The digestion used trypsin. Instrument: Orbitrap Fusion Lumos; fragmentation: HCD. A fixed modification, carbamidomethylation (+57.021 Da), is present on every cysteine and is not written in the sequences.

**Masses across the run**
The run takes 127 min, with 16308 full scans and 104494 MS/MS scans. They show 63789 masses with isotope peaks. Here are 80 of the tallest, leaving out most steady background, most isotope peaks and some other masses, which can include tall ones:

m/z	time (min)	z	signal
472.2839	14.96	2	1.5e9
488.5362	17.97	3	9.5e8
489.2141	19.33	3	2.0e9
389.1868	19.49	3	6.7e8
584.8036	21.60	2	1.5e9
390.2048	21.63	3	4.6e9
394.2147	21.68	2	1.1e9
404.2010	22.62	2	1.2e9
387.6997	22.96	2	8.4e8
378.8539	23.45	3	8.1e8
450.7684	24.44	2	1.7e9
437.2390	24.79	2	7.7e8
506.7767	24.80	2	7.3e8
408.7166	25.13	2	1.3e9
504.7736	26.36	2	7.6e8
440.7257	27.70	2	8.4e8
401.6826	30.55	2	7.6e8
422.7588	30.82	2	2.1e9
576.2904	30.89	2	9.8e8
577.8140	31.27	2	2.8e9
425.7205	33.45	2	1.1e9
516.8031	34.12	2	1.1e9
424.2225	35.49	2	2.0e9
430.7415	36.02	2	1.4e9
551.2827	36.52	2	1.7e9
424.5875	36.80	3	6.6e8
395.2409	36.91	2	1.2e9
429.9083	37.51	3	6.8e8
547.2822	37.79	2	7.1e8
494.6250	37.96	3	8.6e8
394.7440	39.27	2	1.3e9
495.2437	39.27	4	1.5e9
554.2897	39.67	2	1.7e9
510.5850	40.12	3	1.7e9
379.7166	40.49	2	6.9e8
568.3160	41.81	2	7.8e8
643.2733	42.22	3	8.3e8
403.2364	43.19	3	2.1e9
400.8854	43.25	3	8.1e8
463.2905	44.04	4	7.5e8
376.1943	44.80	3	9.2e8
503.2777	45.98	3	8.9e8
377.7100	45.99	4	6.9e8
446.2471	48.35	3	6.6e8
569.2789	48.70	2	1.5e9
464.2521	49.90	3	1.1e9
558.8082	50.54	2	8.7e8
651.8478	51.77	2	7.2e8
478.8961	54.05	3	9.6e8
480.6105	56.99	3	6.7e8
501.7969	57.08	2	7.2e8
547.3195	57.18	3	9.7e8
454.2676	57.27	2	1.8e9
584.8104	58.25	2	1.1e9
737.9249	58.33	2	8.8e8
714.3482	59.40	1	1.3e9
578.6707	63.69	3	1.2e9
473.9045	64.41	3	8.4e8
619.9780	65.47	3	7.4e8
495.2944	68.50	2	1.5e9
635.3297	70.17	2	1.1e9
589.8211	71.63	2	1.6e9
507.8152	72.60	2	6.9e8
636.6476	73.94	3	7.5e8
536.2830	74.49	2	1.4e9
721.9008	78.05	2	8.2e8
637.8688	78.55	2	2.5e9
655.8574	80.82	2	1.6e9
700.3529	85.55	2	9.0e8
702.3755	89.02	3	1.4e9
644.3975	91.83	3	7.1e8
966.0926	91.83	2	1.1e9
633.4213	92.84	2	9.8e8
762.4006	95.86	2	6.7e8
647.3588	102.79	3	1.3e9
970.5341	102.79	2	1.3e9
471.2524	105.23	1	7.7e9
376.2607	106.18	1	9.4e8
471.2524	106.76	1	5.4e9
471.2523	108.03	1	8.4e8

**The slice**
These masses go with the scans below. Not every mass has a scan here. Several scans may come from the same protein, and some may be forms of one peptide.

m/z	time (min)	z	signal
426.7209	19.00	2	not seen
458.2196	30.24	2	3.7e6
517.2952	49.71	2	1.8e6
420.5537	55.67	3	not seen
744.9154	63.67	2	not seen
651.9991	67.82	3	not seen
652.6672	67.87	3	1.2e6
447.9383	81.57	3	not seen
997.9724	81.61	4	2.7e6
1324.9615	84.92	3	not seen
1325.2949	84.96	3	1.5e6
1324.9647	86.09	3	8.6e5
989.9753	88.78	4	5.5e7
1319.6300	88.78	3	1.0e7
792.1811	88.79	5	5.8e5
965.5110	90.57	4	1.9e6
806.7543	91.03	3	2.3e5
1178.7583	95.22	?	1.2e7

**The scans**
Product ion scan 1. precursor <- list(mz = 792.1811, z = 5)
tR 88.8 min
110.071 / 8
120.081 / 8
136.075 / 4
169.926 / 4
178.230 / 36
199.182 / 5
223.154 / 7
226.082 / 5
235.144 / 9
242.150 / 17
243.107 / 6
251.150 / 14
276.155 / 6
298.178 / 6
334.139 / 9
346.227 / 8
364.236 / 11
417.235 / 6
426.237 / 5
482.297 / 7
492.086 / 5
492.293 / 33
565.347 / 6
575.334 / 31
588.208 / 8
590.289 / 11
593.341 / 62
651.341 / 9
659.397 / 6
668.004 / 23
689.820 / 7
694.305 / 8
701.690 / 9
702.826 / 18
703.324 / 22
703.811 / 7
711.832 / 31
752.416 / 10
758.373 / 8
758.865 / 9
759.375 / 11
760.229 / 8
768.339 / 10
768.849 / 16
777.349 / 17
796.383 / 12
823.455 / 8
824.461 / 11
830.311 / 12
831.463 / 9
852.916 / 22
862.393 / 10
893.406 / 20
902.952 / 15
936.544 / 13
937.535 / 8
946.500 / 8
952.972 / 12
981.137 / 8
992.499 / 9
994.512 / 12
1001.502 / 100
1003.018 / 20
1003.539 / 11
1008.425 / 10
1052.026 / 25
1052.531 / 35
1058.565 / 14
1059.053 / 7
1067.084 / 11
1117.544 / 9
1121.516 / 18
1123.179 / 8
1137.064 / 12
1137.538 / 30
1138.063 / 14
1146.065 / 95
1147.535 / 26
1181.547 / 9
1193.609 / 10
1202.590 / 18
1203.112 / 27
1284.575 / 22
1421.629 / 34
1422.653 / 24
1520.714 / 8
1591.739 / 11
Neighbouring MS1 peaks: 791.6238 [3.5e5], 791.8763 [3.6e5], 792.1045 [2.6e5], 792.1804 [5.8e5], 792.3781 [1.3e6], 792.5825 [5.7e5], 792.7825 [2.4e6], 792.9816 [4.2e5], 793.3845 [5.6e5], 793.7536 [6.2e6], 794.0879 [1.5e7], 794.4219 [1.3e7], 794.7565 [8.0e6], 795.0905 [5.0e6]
Peaks accounted for:
276.155  y2 +EK
590.289  y4 +QW
893.406  y7 +STD
1008.425  y8 +D
1121.516  y9 +L
1284.575  y10 +Y
1421.629  y11 +H
1520.714  y12 +V
1591.739  y13 +A
796.383  y13^2+
852.916  y14^2+ +I
952.972  y16^2+ +TV
1001.502  y17^2+ +P
668.004  y17^3+
1052.026  y18^2+ +T
701.690  y18^3+
1117.544  y19^2+ +M
1146.065  y20^2+ +G
1202.590  y21^2+ +I
251.150  b2 +HL
364.236  b3 +I
492.293  b4 +Q
593.341  b5 +T
1422.653  b13
711.832  b13^2+
777.349  b14^2+ +M
862.393  b16^2+ +IG
1123.179  b31^3+
992.499  y17-H2O^2+
1137.064  y20-H2O^2+
1137.538  y20-NH3^2+
1193.609  y21-H2O^2+
346.227  b3-H2O
575.334  b5-H2O
702.826  b13-H2O^2+
703.324  b13-NH3^2+
768.339  b14-H2O^2+
223.154  a2
565.347  a5
242.150  internal IQ
243.107  internal QN
298.178  internal PTV
482.297  internal PTVIA
588.208  internal PSGCGE
110.071  immonium H
136.075  immonium Y
1052.531  y18^2+ isotope
Candidate: HLIQTPSGCGEQNMIGMTPTVIAVHYLDSTDQWEK
Probability: 99%

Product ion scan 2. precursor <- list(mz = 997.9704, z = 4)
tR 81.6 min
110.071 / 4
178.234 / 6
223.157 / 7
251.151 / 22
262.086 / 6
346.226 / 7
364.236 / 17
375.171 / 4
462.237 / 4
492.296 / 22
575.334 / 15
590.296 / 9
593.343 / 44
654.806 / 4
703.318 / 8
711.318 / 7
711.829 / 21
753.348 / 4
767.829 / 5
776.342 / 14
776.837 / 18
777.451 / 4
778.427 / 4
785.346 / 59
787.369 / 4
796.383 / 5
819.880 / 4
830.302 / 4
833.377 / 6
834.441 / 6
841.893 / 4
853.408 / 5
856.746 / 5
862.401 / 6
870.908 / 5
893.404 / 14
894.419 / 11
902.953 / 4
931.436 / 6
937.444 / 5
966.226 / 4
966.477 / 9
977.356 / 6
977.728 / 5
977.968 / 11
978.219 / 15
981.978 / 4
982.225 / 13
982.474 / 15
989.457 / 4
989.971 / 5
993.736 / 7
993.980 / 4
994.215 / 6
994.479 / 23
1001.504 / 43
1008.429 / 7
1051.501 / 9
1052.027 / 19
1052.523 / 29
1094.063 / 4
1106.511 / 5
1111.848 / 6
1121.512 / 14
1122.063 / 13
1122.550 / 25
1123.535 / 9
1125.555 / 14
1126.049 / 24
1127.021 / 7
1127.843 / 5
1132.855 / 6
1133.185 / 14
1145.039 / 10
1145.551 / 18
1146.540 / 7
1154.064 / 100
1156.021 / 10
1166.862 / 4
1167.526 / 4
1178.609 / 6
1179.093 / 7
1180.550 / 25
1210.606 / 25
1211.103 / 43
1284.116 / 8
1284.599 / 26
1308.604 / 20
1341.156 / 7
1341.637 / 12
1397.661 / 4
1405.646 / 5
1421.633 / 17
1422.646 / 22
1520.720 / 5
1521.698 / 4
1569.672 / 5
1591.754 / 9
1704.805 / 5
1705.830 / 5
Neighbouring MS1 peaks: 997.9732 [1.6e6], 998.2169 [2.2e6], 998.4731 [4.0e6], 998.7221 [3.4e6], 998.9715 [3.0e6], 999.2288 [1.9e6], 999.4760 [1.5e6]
Relative to scan 1, the neutral mass is about 31.98 Da heavier. Recurring here: that scan's y9, y10, y11, y12, y13, y13^2+, y17^2+ and y18^2+.
Peaks accounted for:
462.237  y3 +WEK
590.296  y4 +Q
893.404  y7 +STD
1008.429  y8 +D
1121.512  y9 +L
1284.599  y10 +Y
1421.633  y11 +H
711.318  y11^2+
1520.720  y12 +V
1591.754  y13 +A
796.383  y13^2+
1704.805  y14 +I
1001.504  y17^2+ +PTV
1052.027  y18^2+ +T
1125.555  y19^2+ +M[Oxidation]
1154.064  y20^2+ +G
1210.606  y21^2+ +I
1284.116  y22^2+ +M[Oxidation]
1341.156  y23^2+ +N
894.419  y23^3+
1132.855  y30^3+
251.151  b2 +HL
364.236  b3 +I
492.296  b4 +Q
593.343  b5 +T
834.441  b8 +PSG
994.479  b9 +C
1051.501  b10 +G
1180.550  b11 +E
1308.604  b12 +Q
654.806  b12^2+
1422.646  b13 +N
711.829  b13^2+
1569.672  b14 +M[Oxidation]
785.346  b14^2+
841.893  b15^2+ +I
787.369  y13-H2O^2+
1122.063  y20-CH4SO^2+
1145.039  y20-H2O^2+
1145.551  y20-NH3^2+
346.226  b3-H2O
575.334  b5-H2O
703.318  b13-NH3^2+
776.342  b14-H2O^2+
776.837  b14-NH3^2+
833.377  b15-NH3^2+
223.157  a2
981.978  precursor-CH4SO^4+
262.086  internal NM[Oxidation]
375.171  internal NM[Oxidation]I
110.071  immonium H
982.225  precursor-CH4SO^4+ isotope
982.474  precursor-CH4SO^4+ 2nd isotope
1052.523  y18^2+ isotope
1126.049  y19^2+ isotope
1133.185  y30^3+ isotope
1211.103  y21^2+ isotope
Candidate: HLIQTPSGCGEQNM[Oxidation]IGM[Oxidation]TPTVIAVHYLDSTDQWEK
Probability: 99%

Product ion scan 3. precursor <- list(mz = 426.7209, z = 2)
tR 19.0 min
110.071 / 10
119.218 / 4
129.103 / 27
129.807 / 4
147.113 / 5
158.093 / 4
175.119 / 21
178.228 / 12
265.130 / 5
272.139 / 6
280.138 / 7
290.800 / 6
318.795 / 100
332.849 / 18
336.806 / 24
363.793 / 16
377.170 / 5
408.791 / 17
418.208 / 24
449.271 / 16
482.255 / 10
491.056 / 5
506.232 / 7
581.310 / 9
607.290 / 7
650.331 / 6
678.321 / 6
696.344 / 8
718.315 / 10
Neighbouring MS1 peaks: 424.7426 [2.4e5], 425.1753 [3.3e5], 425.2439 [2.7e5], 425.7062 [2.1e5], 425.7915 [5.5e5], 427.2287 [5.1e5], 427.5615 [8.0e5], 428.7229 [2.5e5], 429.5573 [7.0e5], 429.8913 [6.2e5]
Peaks accounted for:
175.119  y1 +R
581.310  y5
696.344  y6 +D
272.139  b2 +RD
506.232  b4 +SF
607.290  b5 +T
678.321  b6 +A
158.093  y1-NH3
650.331  a6
418.208  precursor-NH3^2+
Candidate: RDSFTAR
Probability: 98%

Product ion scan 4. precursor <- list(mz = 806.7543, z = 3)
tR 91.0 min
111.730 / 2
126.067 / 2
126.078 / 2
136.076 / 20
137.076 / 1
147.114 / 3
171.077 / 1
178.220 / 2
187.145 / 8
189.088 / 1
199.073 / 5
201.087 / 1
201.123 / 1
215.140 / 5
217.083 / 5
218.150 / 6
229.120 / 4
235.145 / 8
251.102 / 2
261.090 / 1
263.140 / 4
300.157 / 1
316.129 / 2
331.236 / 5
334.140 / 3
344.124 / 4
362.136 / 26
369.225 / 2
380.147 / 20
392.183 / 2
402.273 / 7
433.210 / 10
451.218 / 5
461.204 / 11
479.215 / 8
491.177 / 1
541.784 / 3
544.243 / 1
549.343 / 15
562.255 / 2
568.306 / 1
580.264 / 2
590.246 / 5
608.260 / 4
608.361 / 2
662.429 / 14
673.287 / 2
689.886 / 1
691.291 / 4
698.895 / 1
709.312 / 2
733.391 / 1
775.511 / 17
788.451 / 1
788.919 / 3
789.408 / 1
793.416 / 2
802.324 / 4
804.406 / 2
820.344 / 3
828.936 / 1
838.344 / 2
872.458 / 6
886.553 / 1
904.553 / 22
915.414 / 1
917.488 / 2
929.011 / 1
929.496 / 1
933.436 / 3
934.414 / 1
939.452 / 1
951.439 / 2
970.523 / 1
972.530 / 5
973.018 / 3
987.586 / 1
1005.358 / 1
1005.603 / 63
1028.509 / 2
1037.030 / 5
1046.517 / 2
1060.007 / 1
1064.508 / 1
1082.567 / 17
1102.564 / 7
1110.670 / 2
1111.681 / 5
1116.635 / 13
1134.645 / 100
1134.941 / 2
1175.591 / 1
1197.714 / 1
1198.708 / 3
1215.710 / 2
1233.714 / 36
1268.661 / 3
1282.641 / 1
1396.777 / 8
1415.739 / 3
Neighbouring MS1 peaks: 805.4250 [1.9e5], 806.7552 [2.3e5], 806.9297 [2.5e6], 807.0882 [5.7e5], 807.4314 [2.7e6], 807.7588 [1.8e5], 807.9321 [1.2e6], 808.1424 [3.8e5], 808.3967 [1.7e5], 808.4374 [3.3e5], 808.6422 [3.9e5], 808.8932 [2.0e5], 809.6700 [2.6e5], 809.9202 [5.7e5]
Peaks accounted for:
147.114  y1 +K
1082.567  y9
541.784  y9^2+
1268.661  y11 +SV
1415.739  y12 +F
793.416  y14^2+ +GI
828.936  y15^2+ +A
872.458  y16^2+ +S
929.011  y17^2+ +I
972.530  y18^2+ +S
1037.030  y19^2+ +E
1102.564  y20^2+ +M
215.140  b2 +TL
562.255  b5 +MES
1028.509  y19-NH3^2+
544.243  b5-H2O
187.145  a2
136.076  immonium Y
Candidate: TLMESISAGIFSVPGGYELYRK
Probability: 99%
Further peaks fit a co-eluting peptide: ESYVETELIFALAK, charge 2, m/z 806.93; its peaks: b2 217.083, y2 218.150, y3 331.236, b3 380.147, y4 402.273, b4 479.215, y5 549.343, b5 608.260, y6 662.429, y7 775.511, b7 838.344, y8 904.553, b8 951.439, y9 1005.603, y10 1134.645, y11 1233.714, y12 1396.777

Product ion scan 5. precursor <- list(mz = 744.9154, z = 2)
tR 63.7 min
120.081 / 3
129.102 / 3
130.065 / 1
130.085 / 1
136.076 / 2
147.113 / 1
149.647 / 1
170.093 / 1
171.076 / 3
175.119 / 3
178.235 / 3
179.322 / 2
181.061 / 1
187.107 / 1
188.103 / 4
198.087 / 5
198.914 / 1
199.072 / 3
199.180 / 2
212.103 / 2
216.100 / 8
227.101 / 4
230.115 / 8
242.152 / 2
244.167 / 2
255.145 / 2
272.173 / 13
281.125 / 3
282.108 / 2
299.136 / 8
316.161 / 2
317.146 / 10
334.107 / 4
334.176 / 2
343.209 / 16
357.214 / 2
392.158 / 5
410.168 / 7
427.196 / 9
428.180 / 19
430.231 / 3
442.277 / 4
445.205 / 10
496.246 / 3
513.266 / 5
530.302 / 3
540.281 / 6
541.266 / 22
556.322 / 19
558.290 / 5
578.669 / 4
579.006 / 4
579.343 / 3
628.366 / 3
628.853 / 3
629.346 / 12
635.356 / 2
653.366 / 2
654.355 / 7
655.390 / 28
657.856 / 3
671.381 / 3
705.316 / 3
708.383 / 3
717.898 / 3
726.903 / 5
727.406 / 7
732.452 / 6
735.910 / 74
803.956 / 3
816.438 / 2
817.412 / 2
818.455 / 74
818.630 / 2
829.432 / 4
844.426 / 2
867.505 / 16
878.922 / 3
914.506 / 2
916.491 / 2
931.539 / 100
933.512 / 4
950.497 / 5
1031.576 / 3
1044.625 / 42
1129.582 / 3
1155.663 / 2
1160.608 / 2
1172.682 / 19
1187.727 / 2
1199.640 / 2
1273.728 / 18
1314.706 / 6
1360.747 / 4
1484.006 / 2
Peaks accounted for:
175.119  y1 +R
272.173  y2 +P
343.209  y3 +A
442.277  y4 +V
556.322  y5 +N
655.390  y6 +V
818.455  y7 +Y
931.539  y8 +L
1044.625  y9 +I
1172.682  y10 +Q
1273.728  y11 +T
1360.747  y12 +S
216.100  b2 +QS
317.146  b3 +T
445.205  b4 +Q
558.290  b5 +I
671.381  b6 +L
933.512  b8 +YV
1314.706  b12
255.145  y2-NH3
914.506  y8-NH3
1155.663  y10-NH3
628.366  y11-H2O^2+
628.853  y11-NH3^2+
198.087  b2-H2O
199.072  b2-NH3
299.136  b3-H2O
427.196  b4-H2O
428.180  b4-NH3
540.281  b5-H2O
541.266  b5-NH3
653.366  b6-H2O
654.355  b6-NH3
817.412  b7-NH3
1129.582  b10-NH3
1199.640  b11-H2O
188.103  a2
735.910  precursor-H2O^2+
212.103  internal TQ-H2O
230.115  internal TQ
242.152  internal QI
430.231  internal STQI
136.076  immonium Y
Candidate: QSTQILYVNVAPR
Probability: 99%

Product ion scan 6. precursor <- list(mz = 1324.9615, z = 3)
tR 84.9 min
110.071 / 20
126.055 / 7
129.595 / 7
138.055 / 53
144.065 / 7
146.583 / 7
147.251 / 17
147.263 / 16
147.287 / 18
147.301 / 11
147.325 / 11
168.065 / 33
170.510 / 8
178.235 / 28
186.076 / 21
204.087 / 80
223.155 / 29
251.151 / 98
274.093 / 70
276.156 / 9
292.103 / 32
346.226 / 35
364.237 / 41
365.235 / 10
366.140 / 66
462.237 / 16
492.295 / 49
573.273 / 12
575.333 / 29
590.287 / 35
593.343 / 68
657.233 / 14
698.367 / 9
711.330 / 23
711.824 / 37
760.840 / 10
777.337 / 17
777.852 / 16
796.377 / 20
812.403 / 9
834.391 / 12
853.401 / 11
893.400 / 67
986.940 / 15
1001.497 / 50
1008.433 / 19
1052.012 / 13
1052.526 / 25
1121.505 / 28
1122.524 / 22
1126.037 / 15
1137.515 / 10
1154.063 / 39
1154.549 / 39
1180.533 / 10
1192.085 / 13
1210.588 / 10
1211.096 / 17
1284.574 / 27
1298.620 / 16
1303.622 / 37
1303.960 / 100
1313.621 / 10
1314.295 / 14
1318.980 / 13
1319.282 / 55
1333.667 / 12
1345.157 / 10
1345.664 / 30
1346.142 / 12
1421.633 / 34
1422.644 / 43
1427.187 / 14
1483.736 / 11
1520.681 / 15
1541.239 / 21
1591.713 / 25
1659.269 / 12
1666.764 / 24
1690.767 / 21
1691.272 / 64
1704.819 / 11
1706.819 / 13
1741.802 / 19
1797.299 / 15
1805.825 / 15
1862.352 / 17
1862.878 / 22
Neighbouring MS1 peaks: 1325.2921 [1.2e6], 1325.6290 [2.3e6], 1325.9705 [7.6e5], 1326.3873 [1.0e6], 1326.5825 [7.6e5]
Relative to scan 2, this peptide measures about 15.99 Da lighter. Recurring here: that scan's y11, y11^2+, y13^2+, y14, y17^2+, y18^2+, y20^2+ and y21^2+. Shifted by that mass, divided by the ion's charge: scan 2's b14^2+ to 777.337.
Peaks accounted for:
276.156  y2 +EK
462.237  y3 +W
590.287  y4 +Q
893.400  y7 +STD
1008.433  y8 +D
1121.505  y9 +L
1284.574  y10 +Y
1421.633  y11 +H
711.330  y11^2+
1520.681  y12 +V
760.840  y12^2+
1591.713  y13 +A
796.377  y13^2+
1704.819  y14 +I
1001.497  y17^2+ +PTV
1052.012  y18^2+ +T
1154.063  y20^2+ +GM[Oxidation]
1210.588  y21^2+ +I
1690.767  y30^2+
251.151  b2 +HL
364.237  b3 +I
492.295  b4 +Q
593.343  b5 +T
1180.533  b11
1422.644  b13 +QN
711.824  b13^2+
777.337  b14^2+ +M
1666.764  b15 +I
1345.157  b25^2+
573.273  y4-NH3
346.226  b3-H2O
575.333  b5-H2O
853.401  b16-H2O^2+
1126.037  b21-H2O^2+
223.155  a2
1303.622  precursor-CH4SO^3+
1319.282  precursor-NH3^3+
110.071  immonium H
1211.096  y21^2+ isotope
1303.960  precursor-CH4SO^3+ isotope
1345.664  b25^2+ isotope
1691.272  y30^2+ isotope
Candidate: HLIQTPSGCGEQNMIGM[Oxidation]TPTVIAVHYLDSTDQWEK
Probability: 98%

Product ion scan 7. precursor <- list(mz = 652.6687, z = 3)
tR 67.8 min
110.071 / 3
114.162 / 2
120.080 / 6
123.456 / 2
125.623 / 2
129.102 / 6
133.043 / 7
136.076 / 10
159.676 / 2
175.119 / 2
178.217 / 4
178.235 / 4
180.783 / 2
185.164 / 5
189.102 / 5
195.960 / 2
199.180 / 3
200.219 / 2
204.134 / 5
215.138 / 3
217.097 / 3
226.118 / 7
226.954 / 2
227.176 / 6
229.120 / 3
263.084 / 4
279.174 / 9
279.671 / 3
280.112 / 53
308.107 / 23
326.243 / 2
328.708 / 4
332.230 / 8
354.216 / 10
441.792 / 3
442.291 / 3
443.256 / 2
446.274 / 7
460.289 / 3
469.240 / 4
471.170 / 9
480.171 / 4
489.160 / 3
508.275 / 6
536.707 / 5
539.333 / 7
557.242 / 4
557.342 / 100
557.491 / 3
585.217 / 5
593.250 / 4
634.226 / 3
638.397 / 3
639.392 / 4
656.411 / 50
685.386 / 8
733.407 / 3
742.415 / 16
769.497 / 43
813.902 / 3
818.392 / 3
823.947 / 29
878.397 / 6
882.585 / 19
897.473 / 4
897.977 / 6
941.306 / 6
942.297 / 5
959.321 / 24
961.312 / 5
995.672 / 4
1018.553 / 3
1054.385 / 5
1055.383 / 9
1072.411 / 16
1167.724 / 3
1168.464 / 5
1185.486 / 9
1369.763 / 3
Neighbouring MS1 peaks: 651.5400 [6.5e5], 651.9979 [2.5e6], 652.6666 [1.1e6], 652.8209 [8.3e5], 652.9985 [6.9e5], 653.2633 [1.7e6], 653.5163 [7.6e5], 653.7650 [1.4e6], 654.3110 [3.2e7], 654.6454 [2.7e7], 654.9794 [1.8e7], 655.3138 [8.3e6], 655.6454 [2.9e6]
Peaks accounted for:
204.134  y2 +GK
332.230  y3 +K
460.289  y4 +Q
557.342  y5 +P
279.174  y5^2+
656.411  y6 +V
328.708  y6^2+
769.497  y7 +I
882.585  y8 +L
441.792  y8^2+
995.672  y9 +L
1167.724  y11 +GD
1369.763  y13 +SD
685.386  y13^2+
742.415  y14^2+ +N
823.947  y15^2+ +Y
897.473  y16^2+ +F
308.107  b2 +CF
471.170  b3 +Y
585.217  b4 +N
959.321  b8
1072.411  b9 +L
1185.486  b10 +L
129.102  y1-H2O
443.256  y4-NH3
639.392  y6-NH3
733.407  y14-H2O^2+
941.306  b8-H2O
942.297  b8-NH3
1054.385  b9-H2O
1055.383  b9-NH3
1168.464  b10-NH3
133.043  a1
280.112  a2
199.180  internal LL-CO
226.118  internal PQ
227.176  internal LL
229.120  internal DL
326.243  internal LIV
354.216  internal PQK
480.171  internal YNSD
120.080  immonium F
136.076  immonium Y
442.291  y8^2+ isotope
897.977  y16^2+ isotope
Candidate: CFYNSDGDLLIVPQKGK as its M+2 isotope
Probability: 99%

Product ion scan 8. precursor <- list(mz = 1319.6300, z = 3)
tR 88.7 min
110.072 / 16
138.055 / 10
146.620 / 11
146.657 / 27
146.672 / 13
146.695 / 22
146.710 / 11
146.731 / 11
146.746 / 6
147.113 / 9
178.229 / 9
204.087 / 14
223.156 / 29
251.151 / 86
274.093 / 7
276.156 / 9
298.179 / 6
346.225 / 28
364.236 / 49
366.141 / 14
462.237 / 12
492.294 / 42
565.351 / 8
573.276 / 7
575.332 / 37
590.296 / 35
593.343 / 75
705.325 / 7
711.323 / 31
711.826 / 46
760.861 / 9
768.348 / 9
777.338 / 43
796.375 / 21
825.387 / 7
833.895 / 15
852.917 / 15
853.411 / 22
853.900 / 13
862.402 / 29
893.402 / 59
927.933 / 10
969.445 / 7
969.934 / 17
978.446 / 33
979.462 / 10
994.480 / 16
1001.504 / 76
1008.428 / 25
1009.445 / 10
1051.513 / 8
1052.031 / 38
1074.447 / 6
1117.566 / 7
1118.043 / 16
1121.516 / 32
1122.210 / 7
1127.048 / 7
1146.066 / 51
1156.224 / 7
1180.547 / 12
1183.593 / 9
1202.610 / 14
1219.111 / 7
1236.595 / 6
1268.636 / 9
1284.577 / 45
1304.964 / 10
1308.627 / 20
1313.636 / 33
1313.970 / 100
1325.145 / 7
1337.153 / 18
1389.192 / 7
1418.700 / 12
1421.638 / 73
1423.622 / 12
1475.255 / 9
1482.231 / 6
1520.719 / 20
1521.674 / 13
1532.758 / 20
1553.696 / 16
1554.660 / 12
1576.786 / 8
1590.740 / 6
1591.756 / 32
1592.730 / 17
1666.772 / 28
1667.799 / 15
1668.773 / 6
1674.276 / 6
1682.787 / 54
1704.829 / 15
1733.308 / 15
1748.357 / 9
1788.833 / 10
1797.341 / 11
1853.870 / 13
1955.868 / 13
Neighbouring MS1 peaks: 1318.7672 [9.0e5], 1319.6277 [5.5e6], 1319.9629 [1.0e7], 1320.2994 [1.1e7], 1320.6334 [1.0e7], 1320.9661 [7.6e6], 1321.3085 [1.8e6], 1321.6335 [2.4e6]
The same neutral mass as scan 1, in a different charge state and at about the same time. Recurring here: that scan's y12, y13, y13^2+, y14^2+, y17^2+, y18^2+, y20^2+ and y21^2+.
Peaks accounted for:
147.113  y1 +K
276.156  y2 +E
462.237  y3 +W
590.296  y4 +Q
705.325  y5 +D
893.402  y7 +ST
1008.428  y8 +D
1121.516  y9 +L
1284.577  y10 +Y
1421.638  y11 +H
711.323  y11^2+
1520.719  y12 +V
760.861  y12^2+
1591.756  y13 +A
796.375  y13^2+
1704.829  y14 +I
852.917  y14^2+
1001.504  y17^2+ +PTV
1052.031  y18^2+ +T
1146.066  y20^2+ +GM
1202.610  y21^2+ +I
1325.145  y23^2+ +NM
1389.192  y24^2+ +Q
1590.740  y28^2+
1682.787  y30^2+ +PS
1733.308  y31^2+ +T
1797.341  y32^2+ +Q
1853.870  y33^2+ +I
251.151  b2 +HL
364.236  b3 +I
492.294  b4 +Q
593.343  b5 +T
994.480  b9
1051.513  b10 +G
1180.547  b11 +E
711.826  b13^2+ +QN
1553.696  b14 +M
777.338  b14^2+
1666.772  b15 +I
833.895  b15^2+
862.402  b16^2+ +G
927.933  b17^2+ +M
1955.868  b18 +T
978.446  b18^2+
1127.048  b21^2+ +PTV
1219.111  b23^2+ +IA
1268.636  b24^2+ +V
1337.153  b25^2+ +H
1418.700  b26^2+ +Y
1532.758  b28^2+ +LD
573.276  y4-NH3
1674.276  y30-NH3^2+
1788.833  y32-NH3^2+
346.225  b3-H2O
575.332  b5-H2O
768.348  b14-H2O^2+
825.387  b15-NH3^2+
853.900  b16-NH3^2+
969.445  b18-H2O^2+
969.934  b18-NH3^2+
1118.043  b21-H2O^2+
223.156  a2
565.351  a5
1313.636  precursor-H2O^3+
1313.970  precursor-NH3^3+
298.179  internal PTV
110.072  immonium H
Candidate: HLIQTPSGCGEQNMIGMTPTVIAVHYLDSTDQWEK
Probability: 99%

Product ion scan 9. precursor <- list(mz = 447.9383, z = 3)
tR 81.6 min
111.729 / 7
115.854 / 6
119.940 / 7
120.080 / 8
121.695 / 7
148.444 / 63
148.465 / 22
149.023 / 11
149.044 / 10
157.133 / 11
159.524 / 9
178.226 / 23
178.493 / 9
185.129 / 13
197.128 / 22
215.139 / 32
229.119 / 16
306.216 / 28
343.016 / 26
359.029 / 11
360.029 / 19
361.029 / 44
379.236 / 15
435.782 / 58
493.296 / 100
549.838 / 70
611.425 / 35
Peaks accounted for:
379.236  y6^2+
435.782  y7^2+ +L
493.296  y8^2+ +D
549.838  y9^2+ +I
215.139  a2
229.119  internal ID
Candidate: EIIDLVLDRVR as its M+1 isotope
Probability: 90%

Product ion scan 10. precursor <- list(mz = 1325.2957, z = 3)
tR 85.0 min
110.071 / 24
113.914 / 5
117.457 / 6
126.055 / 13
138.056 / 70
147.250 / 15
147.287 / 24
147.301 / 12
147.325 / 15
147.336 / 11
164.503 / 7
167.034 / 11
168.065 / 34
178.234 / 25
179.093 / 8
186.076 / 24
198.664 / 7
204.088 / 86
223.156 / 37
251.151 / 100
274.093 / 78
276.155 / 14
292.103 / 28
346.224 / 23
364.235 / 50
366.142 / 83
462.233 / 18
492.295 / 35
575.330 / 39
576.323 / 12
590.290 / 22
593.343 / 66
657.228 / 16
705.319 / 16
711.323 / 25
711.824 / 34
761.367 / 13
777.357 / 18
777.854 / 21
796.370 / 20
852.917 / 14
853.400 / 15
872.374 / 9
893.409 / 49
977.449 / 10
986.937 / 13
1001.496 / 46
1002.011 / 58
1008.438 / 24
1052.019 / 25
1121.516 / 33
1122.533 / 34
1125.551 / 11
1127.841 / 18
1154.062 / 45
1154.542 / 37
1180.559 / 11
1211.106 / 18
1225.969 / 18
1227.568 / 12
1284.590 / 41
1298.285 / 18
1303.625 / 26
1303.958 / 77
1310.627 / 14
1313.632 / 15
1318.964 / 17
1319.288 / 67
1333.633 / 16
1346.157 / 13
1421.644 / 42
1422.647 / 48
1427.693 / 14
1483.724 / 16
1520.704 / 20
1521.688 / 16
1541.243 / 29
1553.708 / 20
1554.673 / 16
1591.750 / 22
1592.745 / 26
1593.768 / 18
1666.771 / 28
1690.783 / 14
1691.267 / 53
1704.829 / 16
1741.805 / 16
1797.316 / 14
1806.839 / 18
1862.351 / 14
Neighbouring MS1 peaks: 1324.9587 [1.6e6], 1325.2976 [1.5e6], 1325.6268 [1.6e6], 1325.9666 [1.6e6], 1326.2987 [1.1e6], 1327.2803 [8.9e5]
Peaks accounted for: none
Candidate: no reliable match

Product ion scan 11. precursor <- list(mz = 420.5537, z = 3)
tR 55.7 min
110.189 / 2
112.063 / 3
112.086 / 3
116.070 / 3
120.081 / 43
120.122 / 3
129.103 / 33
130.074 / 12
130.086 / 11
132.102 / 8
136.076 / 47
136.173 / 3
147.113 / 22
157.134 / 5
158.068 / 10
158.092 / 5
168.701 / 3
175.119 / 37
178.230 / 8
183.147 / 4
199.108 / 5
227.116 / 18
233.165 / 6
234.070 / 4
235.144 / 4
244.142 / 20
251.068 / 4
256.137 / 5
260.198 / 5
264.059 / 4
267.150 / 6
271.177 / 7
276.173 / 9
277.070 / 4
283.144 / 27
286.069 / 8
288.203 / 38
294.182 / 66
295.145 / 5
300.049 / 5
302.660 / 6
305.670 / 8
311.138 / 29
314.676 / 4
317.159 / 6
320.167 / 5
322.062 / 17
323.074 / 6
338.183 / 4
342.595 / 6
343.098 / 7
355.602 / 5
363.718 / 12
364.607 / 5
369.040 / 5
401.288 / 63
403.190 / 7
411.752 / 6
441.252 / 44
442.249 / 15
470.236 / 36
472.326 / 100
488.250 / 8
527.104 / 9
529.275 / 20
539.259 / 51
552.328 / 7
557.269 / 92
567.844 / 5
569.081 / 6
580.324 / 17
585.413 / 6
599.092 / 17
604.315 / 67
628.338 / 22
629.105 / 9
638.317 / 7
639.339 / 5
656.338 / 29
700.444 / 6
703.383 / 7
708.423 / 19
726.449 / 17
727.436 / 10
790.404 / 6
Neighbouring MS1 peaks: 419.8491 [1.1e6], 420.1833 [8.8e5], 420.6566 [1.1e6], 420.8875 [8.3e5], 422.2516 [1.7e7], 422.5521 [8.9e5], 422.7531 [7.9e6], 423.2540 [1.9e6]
Peaks accounted for:
147.113  y1 +K
294.182  y2 +F
441.252  y3 +F
604.315  y4 +Y
302.660  y4^2+
703.383  y5 +V
244.142  b2 +SR
470.236  b4 +PE
557.269  b5 +S
656.338  b6 +V
129.103  y1-H2O
130.086  y1-NH3
276.173  y2-H2O
227.116  b2-NH3
539.259  b5-H2O
529.275  a5
267.150  internal FF-CO
283.144  internal YF-CO
295.145  internal FF
311.138  internal YF
112.086  immonium R-NH3
120.081  immonium F
136.076  immonium Y
Candidate: SRPESVYFFK
Probability: 99%

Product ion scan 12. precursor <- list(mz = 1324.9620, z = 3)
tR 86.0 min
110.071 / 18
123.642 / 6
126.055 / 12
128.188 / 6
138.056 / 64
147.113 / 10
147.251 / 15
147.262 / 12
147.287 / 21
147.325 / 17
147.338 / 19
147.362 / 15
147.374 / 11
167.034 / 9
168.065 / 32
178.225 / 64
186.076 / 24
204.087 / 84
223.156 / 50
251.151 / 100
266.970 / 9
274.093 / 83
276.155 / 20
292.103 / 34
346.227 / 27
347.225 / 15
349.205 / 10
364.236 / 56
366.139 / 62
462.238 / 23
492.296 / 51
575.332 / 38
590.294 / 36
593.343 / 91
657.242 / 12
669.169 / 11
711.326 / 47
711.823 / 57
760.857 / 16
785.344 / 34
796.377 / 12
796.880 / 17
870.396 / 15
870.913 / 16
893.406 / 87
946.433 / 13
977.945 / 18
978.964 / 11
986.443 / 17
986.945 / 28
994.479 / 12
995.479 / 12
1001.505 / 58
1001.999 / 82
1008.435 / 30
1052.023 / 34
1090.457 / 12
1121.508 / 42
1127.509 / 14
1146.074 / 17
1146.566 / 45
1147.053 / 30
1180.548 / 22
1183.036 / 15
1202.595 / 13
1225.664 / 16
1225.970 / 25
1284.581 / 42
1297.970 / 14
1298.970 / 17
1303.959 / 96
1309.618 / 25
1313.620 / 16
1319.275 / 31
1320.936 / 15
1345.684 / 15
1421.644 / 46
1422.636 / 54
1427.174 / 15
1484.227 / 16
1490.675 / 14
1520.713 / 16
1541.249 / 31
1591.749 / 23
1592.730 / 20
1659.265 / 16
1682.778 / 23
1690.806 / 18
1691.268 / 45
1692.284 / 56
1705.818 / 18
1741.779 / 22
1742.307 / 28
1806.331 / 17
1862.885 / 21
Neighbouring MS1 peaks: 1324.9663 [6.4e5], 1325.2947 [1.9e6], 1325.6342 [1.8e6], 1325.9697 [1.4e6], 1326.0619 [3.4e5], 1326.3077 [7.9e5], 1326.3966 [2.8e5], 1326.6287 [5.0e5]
Same precursor as scan 6. A modification may sit on another residue here, which would move the fragments between the two sites. Recurring here: scan 6's y10, y11, y11^2+, y12, y12^2+, y13^2+, y17^2+ and y18^2+.
Peaks accounted for:
147.113  y1 +K
276.155  y2 +E
462.238  y3 +W
590.294  y4 +Q
893.406  y7 +STD
1008.435  y8 +D
1121.508  y9 +L
1284.581  y10 +Y
1421.644  y11 +H
711.326  y11^2+
1520.713  y12 +V
760.857  y12^2+
1591.749  y13 +A
796.377  y13^2+
1001.505  y17^2+
1052.023  y18^2+ +T
1146.074  y20^2+ +GM
1202.595  y21^2+ +I
251.151  b2 +HL
364.236  b3 +I
492.296  b4 +Q
593.343  b5 +T
994.479  b9
1180.548  b11 +GE
1422.636  b13 +QN
711.823  b13^2+
785.344  b14^2+ +M[Oxidation]
1682.778  b15 +I
870.396  b16^2+ +G
986.443  b18^2+ +MT
1692.284  b31^2+
346.227  b3-H2O
575.332  b5-H2O
977.945  b18-NH3^2+
1183.036  b22-NH3^2+
223.156  a2
1319.275  precursor-NH3^3+
110.071  immonium H
796.880  y13^2+ isotope
986.945  b18^2+ isotope
995.479  b9 isotope
1001.999  y17^2+ isotope
1146.566  y20^2+ isotope
Candidate: HLIQTPSGCGEQNM[Oxidation]IGMTPTVIAVHYLDSTDQWEK
Probability: 98%

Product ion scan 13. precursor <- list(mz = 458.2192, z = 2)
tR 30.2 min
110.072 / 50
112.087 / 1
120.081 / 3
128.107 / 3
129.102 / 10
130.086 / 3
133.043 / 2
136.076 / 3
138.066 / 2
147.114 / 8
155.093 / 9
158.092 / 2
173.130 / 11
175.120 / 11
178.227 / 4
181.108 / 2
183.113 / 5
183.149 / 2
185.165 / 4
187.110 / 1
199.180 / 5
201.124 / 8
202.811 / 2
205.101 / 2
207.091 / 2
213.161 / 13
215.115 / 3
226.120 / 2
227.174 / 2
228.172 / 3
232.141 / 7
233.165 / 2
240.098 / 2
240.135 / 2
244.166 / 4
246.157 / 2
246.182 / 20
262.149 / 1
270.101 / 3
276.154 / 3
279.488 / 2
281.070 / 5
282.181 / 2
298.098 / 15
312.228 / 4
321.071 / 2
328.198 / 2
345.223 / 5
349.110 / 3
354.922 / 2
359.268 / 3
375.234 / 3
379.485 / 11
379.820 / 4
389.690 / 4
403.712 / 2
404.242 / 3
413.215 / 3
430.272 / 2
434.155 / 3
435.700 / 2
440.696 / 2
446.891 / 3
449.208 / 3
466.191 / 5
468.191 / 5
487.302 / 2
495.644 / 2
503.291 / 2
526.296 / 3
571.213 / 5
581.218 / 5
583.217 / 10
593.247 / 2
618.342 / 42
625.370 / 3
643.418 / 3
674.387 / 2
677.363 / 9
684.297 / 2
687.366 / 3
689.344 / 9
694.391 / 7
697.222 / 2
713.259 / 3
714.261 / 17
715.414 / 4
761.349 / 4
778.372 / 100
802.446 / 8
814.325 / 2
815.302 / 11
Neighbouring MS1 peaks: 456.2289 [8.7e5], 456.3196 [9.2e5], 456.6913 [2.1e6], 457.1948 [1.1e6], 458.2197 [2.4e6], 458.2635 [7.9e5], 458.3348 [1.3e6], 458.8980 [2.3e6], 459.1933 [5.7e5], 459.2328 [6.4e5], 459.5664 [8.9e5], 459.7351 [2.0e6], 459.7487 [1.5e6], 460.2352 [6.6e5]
Peaks accounted for:
175.120  y1 +R
246.157  y2 +A
487.302  y4 +IQ
618.342  y5 +M
778.372  y6 +C
389.690  y6^2+
298.098  b2 +HC
158.092  y1-NH3
761.349  y6-NH3
270.101  a2
110.072  immonium H
112.087  immonium R-NH3
133.043  immonium C(cam)
Candidate: HCMIQAR
Probability: 55%
Alternatives: HCVCLAR 10%

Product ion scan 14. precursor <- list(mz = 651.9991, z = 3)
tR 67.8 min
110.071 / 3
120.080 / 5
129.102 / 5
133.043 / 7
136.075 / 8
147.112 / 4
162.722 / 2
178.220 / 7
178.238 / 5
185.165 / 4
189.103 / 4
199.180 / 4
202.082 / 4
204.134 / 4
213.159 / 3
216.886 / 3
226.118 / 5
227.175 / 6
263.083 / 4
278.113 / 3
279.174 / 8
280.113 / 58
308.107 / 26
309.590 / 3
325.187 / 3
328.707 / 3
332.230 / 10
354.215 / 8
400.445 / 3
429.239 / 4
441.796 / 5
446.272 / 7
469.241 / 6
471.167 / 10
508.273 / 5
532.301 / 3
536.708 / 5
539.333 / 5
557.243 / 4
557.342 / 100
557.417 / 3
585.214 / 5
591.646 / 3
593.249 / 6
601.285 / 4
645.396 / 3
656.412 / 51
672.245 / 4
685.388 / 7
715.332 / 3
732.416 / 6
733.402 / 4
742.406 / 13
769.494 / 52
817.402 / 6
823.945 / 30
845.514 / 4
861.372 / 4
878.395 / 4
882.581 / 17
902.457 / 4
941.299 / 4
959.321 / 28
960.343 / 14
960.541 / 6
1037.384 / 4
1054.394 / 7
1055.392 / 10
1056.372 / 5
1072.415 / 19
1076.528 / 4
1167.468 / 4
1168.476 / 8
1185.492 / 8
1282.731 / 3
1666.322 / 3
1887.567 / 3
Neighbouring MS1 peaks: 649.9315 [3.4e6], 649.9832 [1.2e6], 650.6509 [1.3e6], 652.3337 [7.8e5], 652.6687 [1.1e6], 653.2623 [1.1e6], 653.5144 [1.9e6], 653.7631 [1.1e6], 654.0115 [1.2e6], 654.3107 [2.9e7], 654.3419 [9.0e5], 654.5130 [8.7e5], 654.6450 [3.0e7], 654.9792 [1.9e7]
Peaks accounted for:
147.112  y1 +K
204.134  y2 +G
332.230  y3 +K
557.342  y5 +PQ
279.174  y5^2+
656.412  y6 +V
328.707  y6^2+
769.494  y7 +I
882.581  y8 +L
441.796  y8^2+
1282.731  y12
685.388  y13^2+ +S
742.406  y14^2+ +N
823.945  y15^2+ +Y
308.107  b2 +CF
471.167  b3 +Y
585.214  b4 +N
672.245  b5 +S
959.321  b8 +DGD
1072.415  b9 +L
1185.492  b10 +L
129.102  y1-H2O
733.402  y14-H2O^2+
941.299  b8-H2O
1054.394  b9-H2O
1055.392  b9-NH3
1167.468  b10-H2O
1168.476  b10-NH3
133.043  a1
280.113  a2
185.165  internal IV-CO
199.180  internal LL-CO
202.082  internal NS
213.159  internal IV
226.118  internal PQ
227.175  internal LL
278.113  internal YN
325.187  internal VPQ
354.215  internal PQK
120.080  immonium F
136.075  immonium Y
Candidate: CFYNSDGDLLIVPQKGK
Probability: 99%

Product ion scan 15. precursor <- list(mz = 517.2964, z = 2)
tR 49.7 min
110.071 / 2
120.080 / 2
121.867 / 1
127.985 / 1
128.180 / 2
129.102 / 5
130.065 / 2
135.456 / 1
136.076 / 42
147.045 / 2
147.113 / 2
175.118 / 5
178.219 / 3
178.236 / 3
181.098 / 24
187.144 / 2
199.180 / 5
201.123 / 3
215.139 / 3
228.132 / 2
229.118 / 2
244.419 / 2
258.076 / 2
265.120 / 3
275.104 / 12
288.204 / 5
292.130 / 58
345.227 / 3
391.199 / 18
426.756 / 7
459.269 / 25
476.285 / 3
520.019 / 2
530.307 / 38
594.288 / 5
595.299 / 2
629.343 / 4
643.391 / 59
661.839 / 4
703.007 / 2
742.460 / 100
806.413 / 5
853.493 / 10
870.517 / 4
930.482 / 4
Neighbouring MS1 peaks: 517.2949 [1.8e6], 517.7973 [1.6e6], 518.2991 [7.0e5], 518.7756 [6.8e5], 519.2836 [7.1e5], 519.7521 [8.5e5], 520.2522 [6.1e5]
Peaks accounted for:
175.118  y1 +R
288.204  y2 +L
345.227  y3 +G
459.269  y5 +GG
530.307  y6 +A
643.391  y7 +L
742.460  y8 +V
870.517  y9 +Q
292.130  b2 +YQ
391.199  b3 +V
853.493  y9-NH3
275.104  b2-NH3
136.076  immonium Y
Candidate: YQVLAGGGLR
Probability: 99%

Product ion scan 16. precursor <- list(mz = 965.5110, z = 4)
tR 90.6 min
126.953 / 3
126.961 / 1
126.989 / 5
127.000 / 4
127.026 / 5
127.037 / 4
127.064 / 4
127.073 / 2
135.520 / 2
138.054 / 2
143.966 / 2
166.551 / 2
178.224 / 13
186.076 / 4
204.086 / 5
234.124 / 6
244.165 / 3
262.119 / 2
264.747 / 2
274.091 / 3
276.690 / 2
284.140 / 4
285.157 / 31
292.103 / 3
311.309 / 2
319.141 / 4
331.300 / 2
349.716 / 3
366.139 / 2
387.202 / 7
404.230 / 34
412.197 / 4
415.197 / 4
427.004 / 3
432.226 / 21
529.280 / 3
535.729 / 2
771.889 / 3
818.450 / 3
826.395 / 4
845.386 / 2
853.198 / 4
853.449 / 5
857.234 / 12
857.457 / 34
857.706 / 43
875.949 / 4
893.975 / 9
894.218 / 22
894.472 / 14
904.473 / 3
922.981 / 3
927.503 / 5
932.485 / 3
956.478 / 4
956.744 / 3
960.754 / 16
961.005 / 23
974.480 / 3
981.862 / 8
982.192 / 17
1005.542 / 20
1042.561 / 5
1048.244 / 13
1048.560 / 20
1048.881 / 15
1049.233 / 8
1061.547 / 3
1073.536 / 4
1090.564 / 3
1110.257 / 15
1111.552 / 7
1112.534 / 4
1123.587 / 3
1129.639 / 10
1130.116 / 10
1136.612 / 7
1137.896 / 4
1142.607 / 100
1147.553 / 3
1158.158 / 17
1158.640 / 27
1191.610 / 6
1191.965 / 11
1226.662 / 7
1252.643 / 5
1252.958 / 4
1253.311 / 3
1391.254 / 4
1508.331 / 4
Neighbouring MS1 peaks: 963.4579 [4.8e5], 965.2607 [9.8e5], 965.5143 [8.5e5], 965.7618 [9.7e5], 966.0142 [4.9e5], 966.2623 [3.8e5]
Peaks accounted for:
244.165  y2 +PK
818.450  y14^2+
1129.639  y22^2+
1226.662  y24^2+ +HG
927.503  y27^3+ +TNI
981.862  y28^3+ +Y
1005.542  y29^3+ +A
1110.257  y31^3+ +WQ
1142.607  y32^3+ +P
1191.610  y33^3+ +F
893.975  y33^4+
285.157  b3 +LGN
432.226  b4 +F
529.280  b5 +P
771.889  b13^2+
1111.552  b22^2+
1048.560  y10-NH3
415.197  b4-NH3
826.395  b7-NH3
404.230  a4
960.754  precursor-NH3^4+
319.141  internal GNF
412.197  internal PWQ
961.005  precursor-NH3^4+ isotope
982.192  y28^3+ isotope
Candidate: LGNFPWQAYTNIHGPGGGALLGDRWILTAAHTINPK as its M+2 isotope
Probability: 80%
Alternatives: LGNFPWQAYTN[Deamidated]IHGPGGGALLGDRWILTAAHTINPK as its M+1 isotope 5%

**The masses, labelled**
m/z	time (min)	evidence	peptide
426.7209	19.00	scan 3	RDSFTAR
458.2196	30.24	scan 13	HCMIQAR (uncertain)
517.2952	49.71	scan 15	YQVLAGGGLR
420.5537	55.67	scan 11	SRPESVYFFK
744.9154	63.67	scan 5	QSTQILYVNVAPR
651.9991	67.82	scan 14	CFYNSDGDLLIVPQKGK
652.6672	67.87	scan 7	CFYNSDGDLLIVPQKGK as its M+2 isotope
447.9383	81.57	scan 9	EIIDLVLDRVR as its M+1 isotope
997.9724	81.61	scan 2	HLIQTPSGCGEQNM[Oxidation]IGM[Oxidation]TPTVIAVHYLDSTDQWEK
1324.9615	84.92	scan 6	HLIQTPSGCGEQNMIGM[Oxidation]TPTVIAVHYLDSTDQWEK
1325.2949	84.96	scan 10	not assigned
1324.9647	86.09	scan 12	HLIQTPSGCGEQNM[Oxidation]IGMTPTVIAVHYLDSTDQWEK
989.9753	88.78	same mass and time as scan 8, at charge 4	HLIQTPSGCGEQNMIGMTPTVIAVHYLDSTDQWEK
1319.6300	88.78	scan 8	HLIQTPSGCGEQNMIGMTPTVIAVHYLDSTDQWEK
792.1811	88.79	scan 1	HLIQTPSGCGEQNMIGMTPTVIAVHYLDSTDQWEK
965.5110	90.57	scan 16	LGNFPWQAYTNIHGPGGGALLGDRWILTAAHTINPK as its M+2 isotope (uncertain)
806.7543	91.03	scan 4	TLMESISAGIFSVPGGYELYRK
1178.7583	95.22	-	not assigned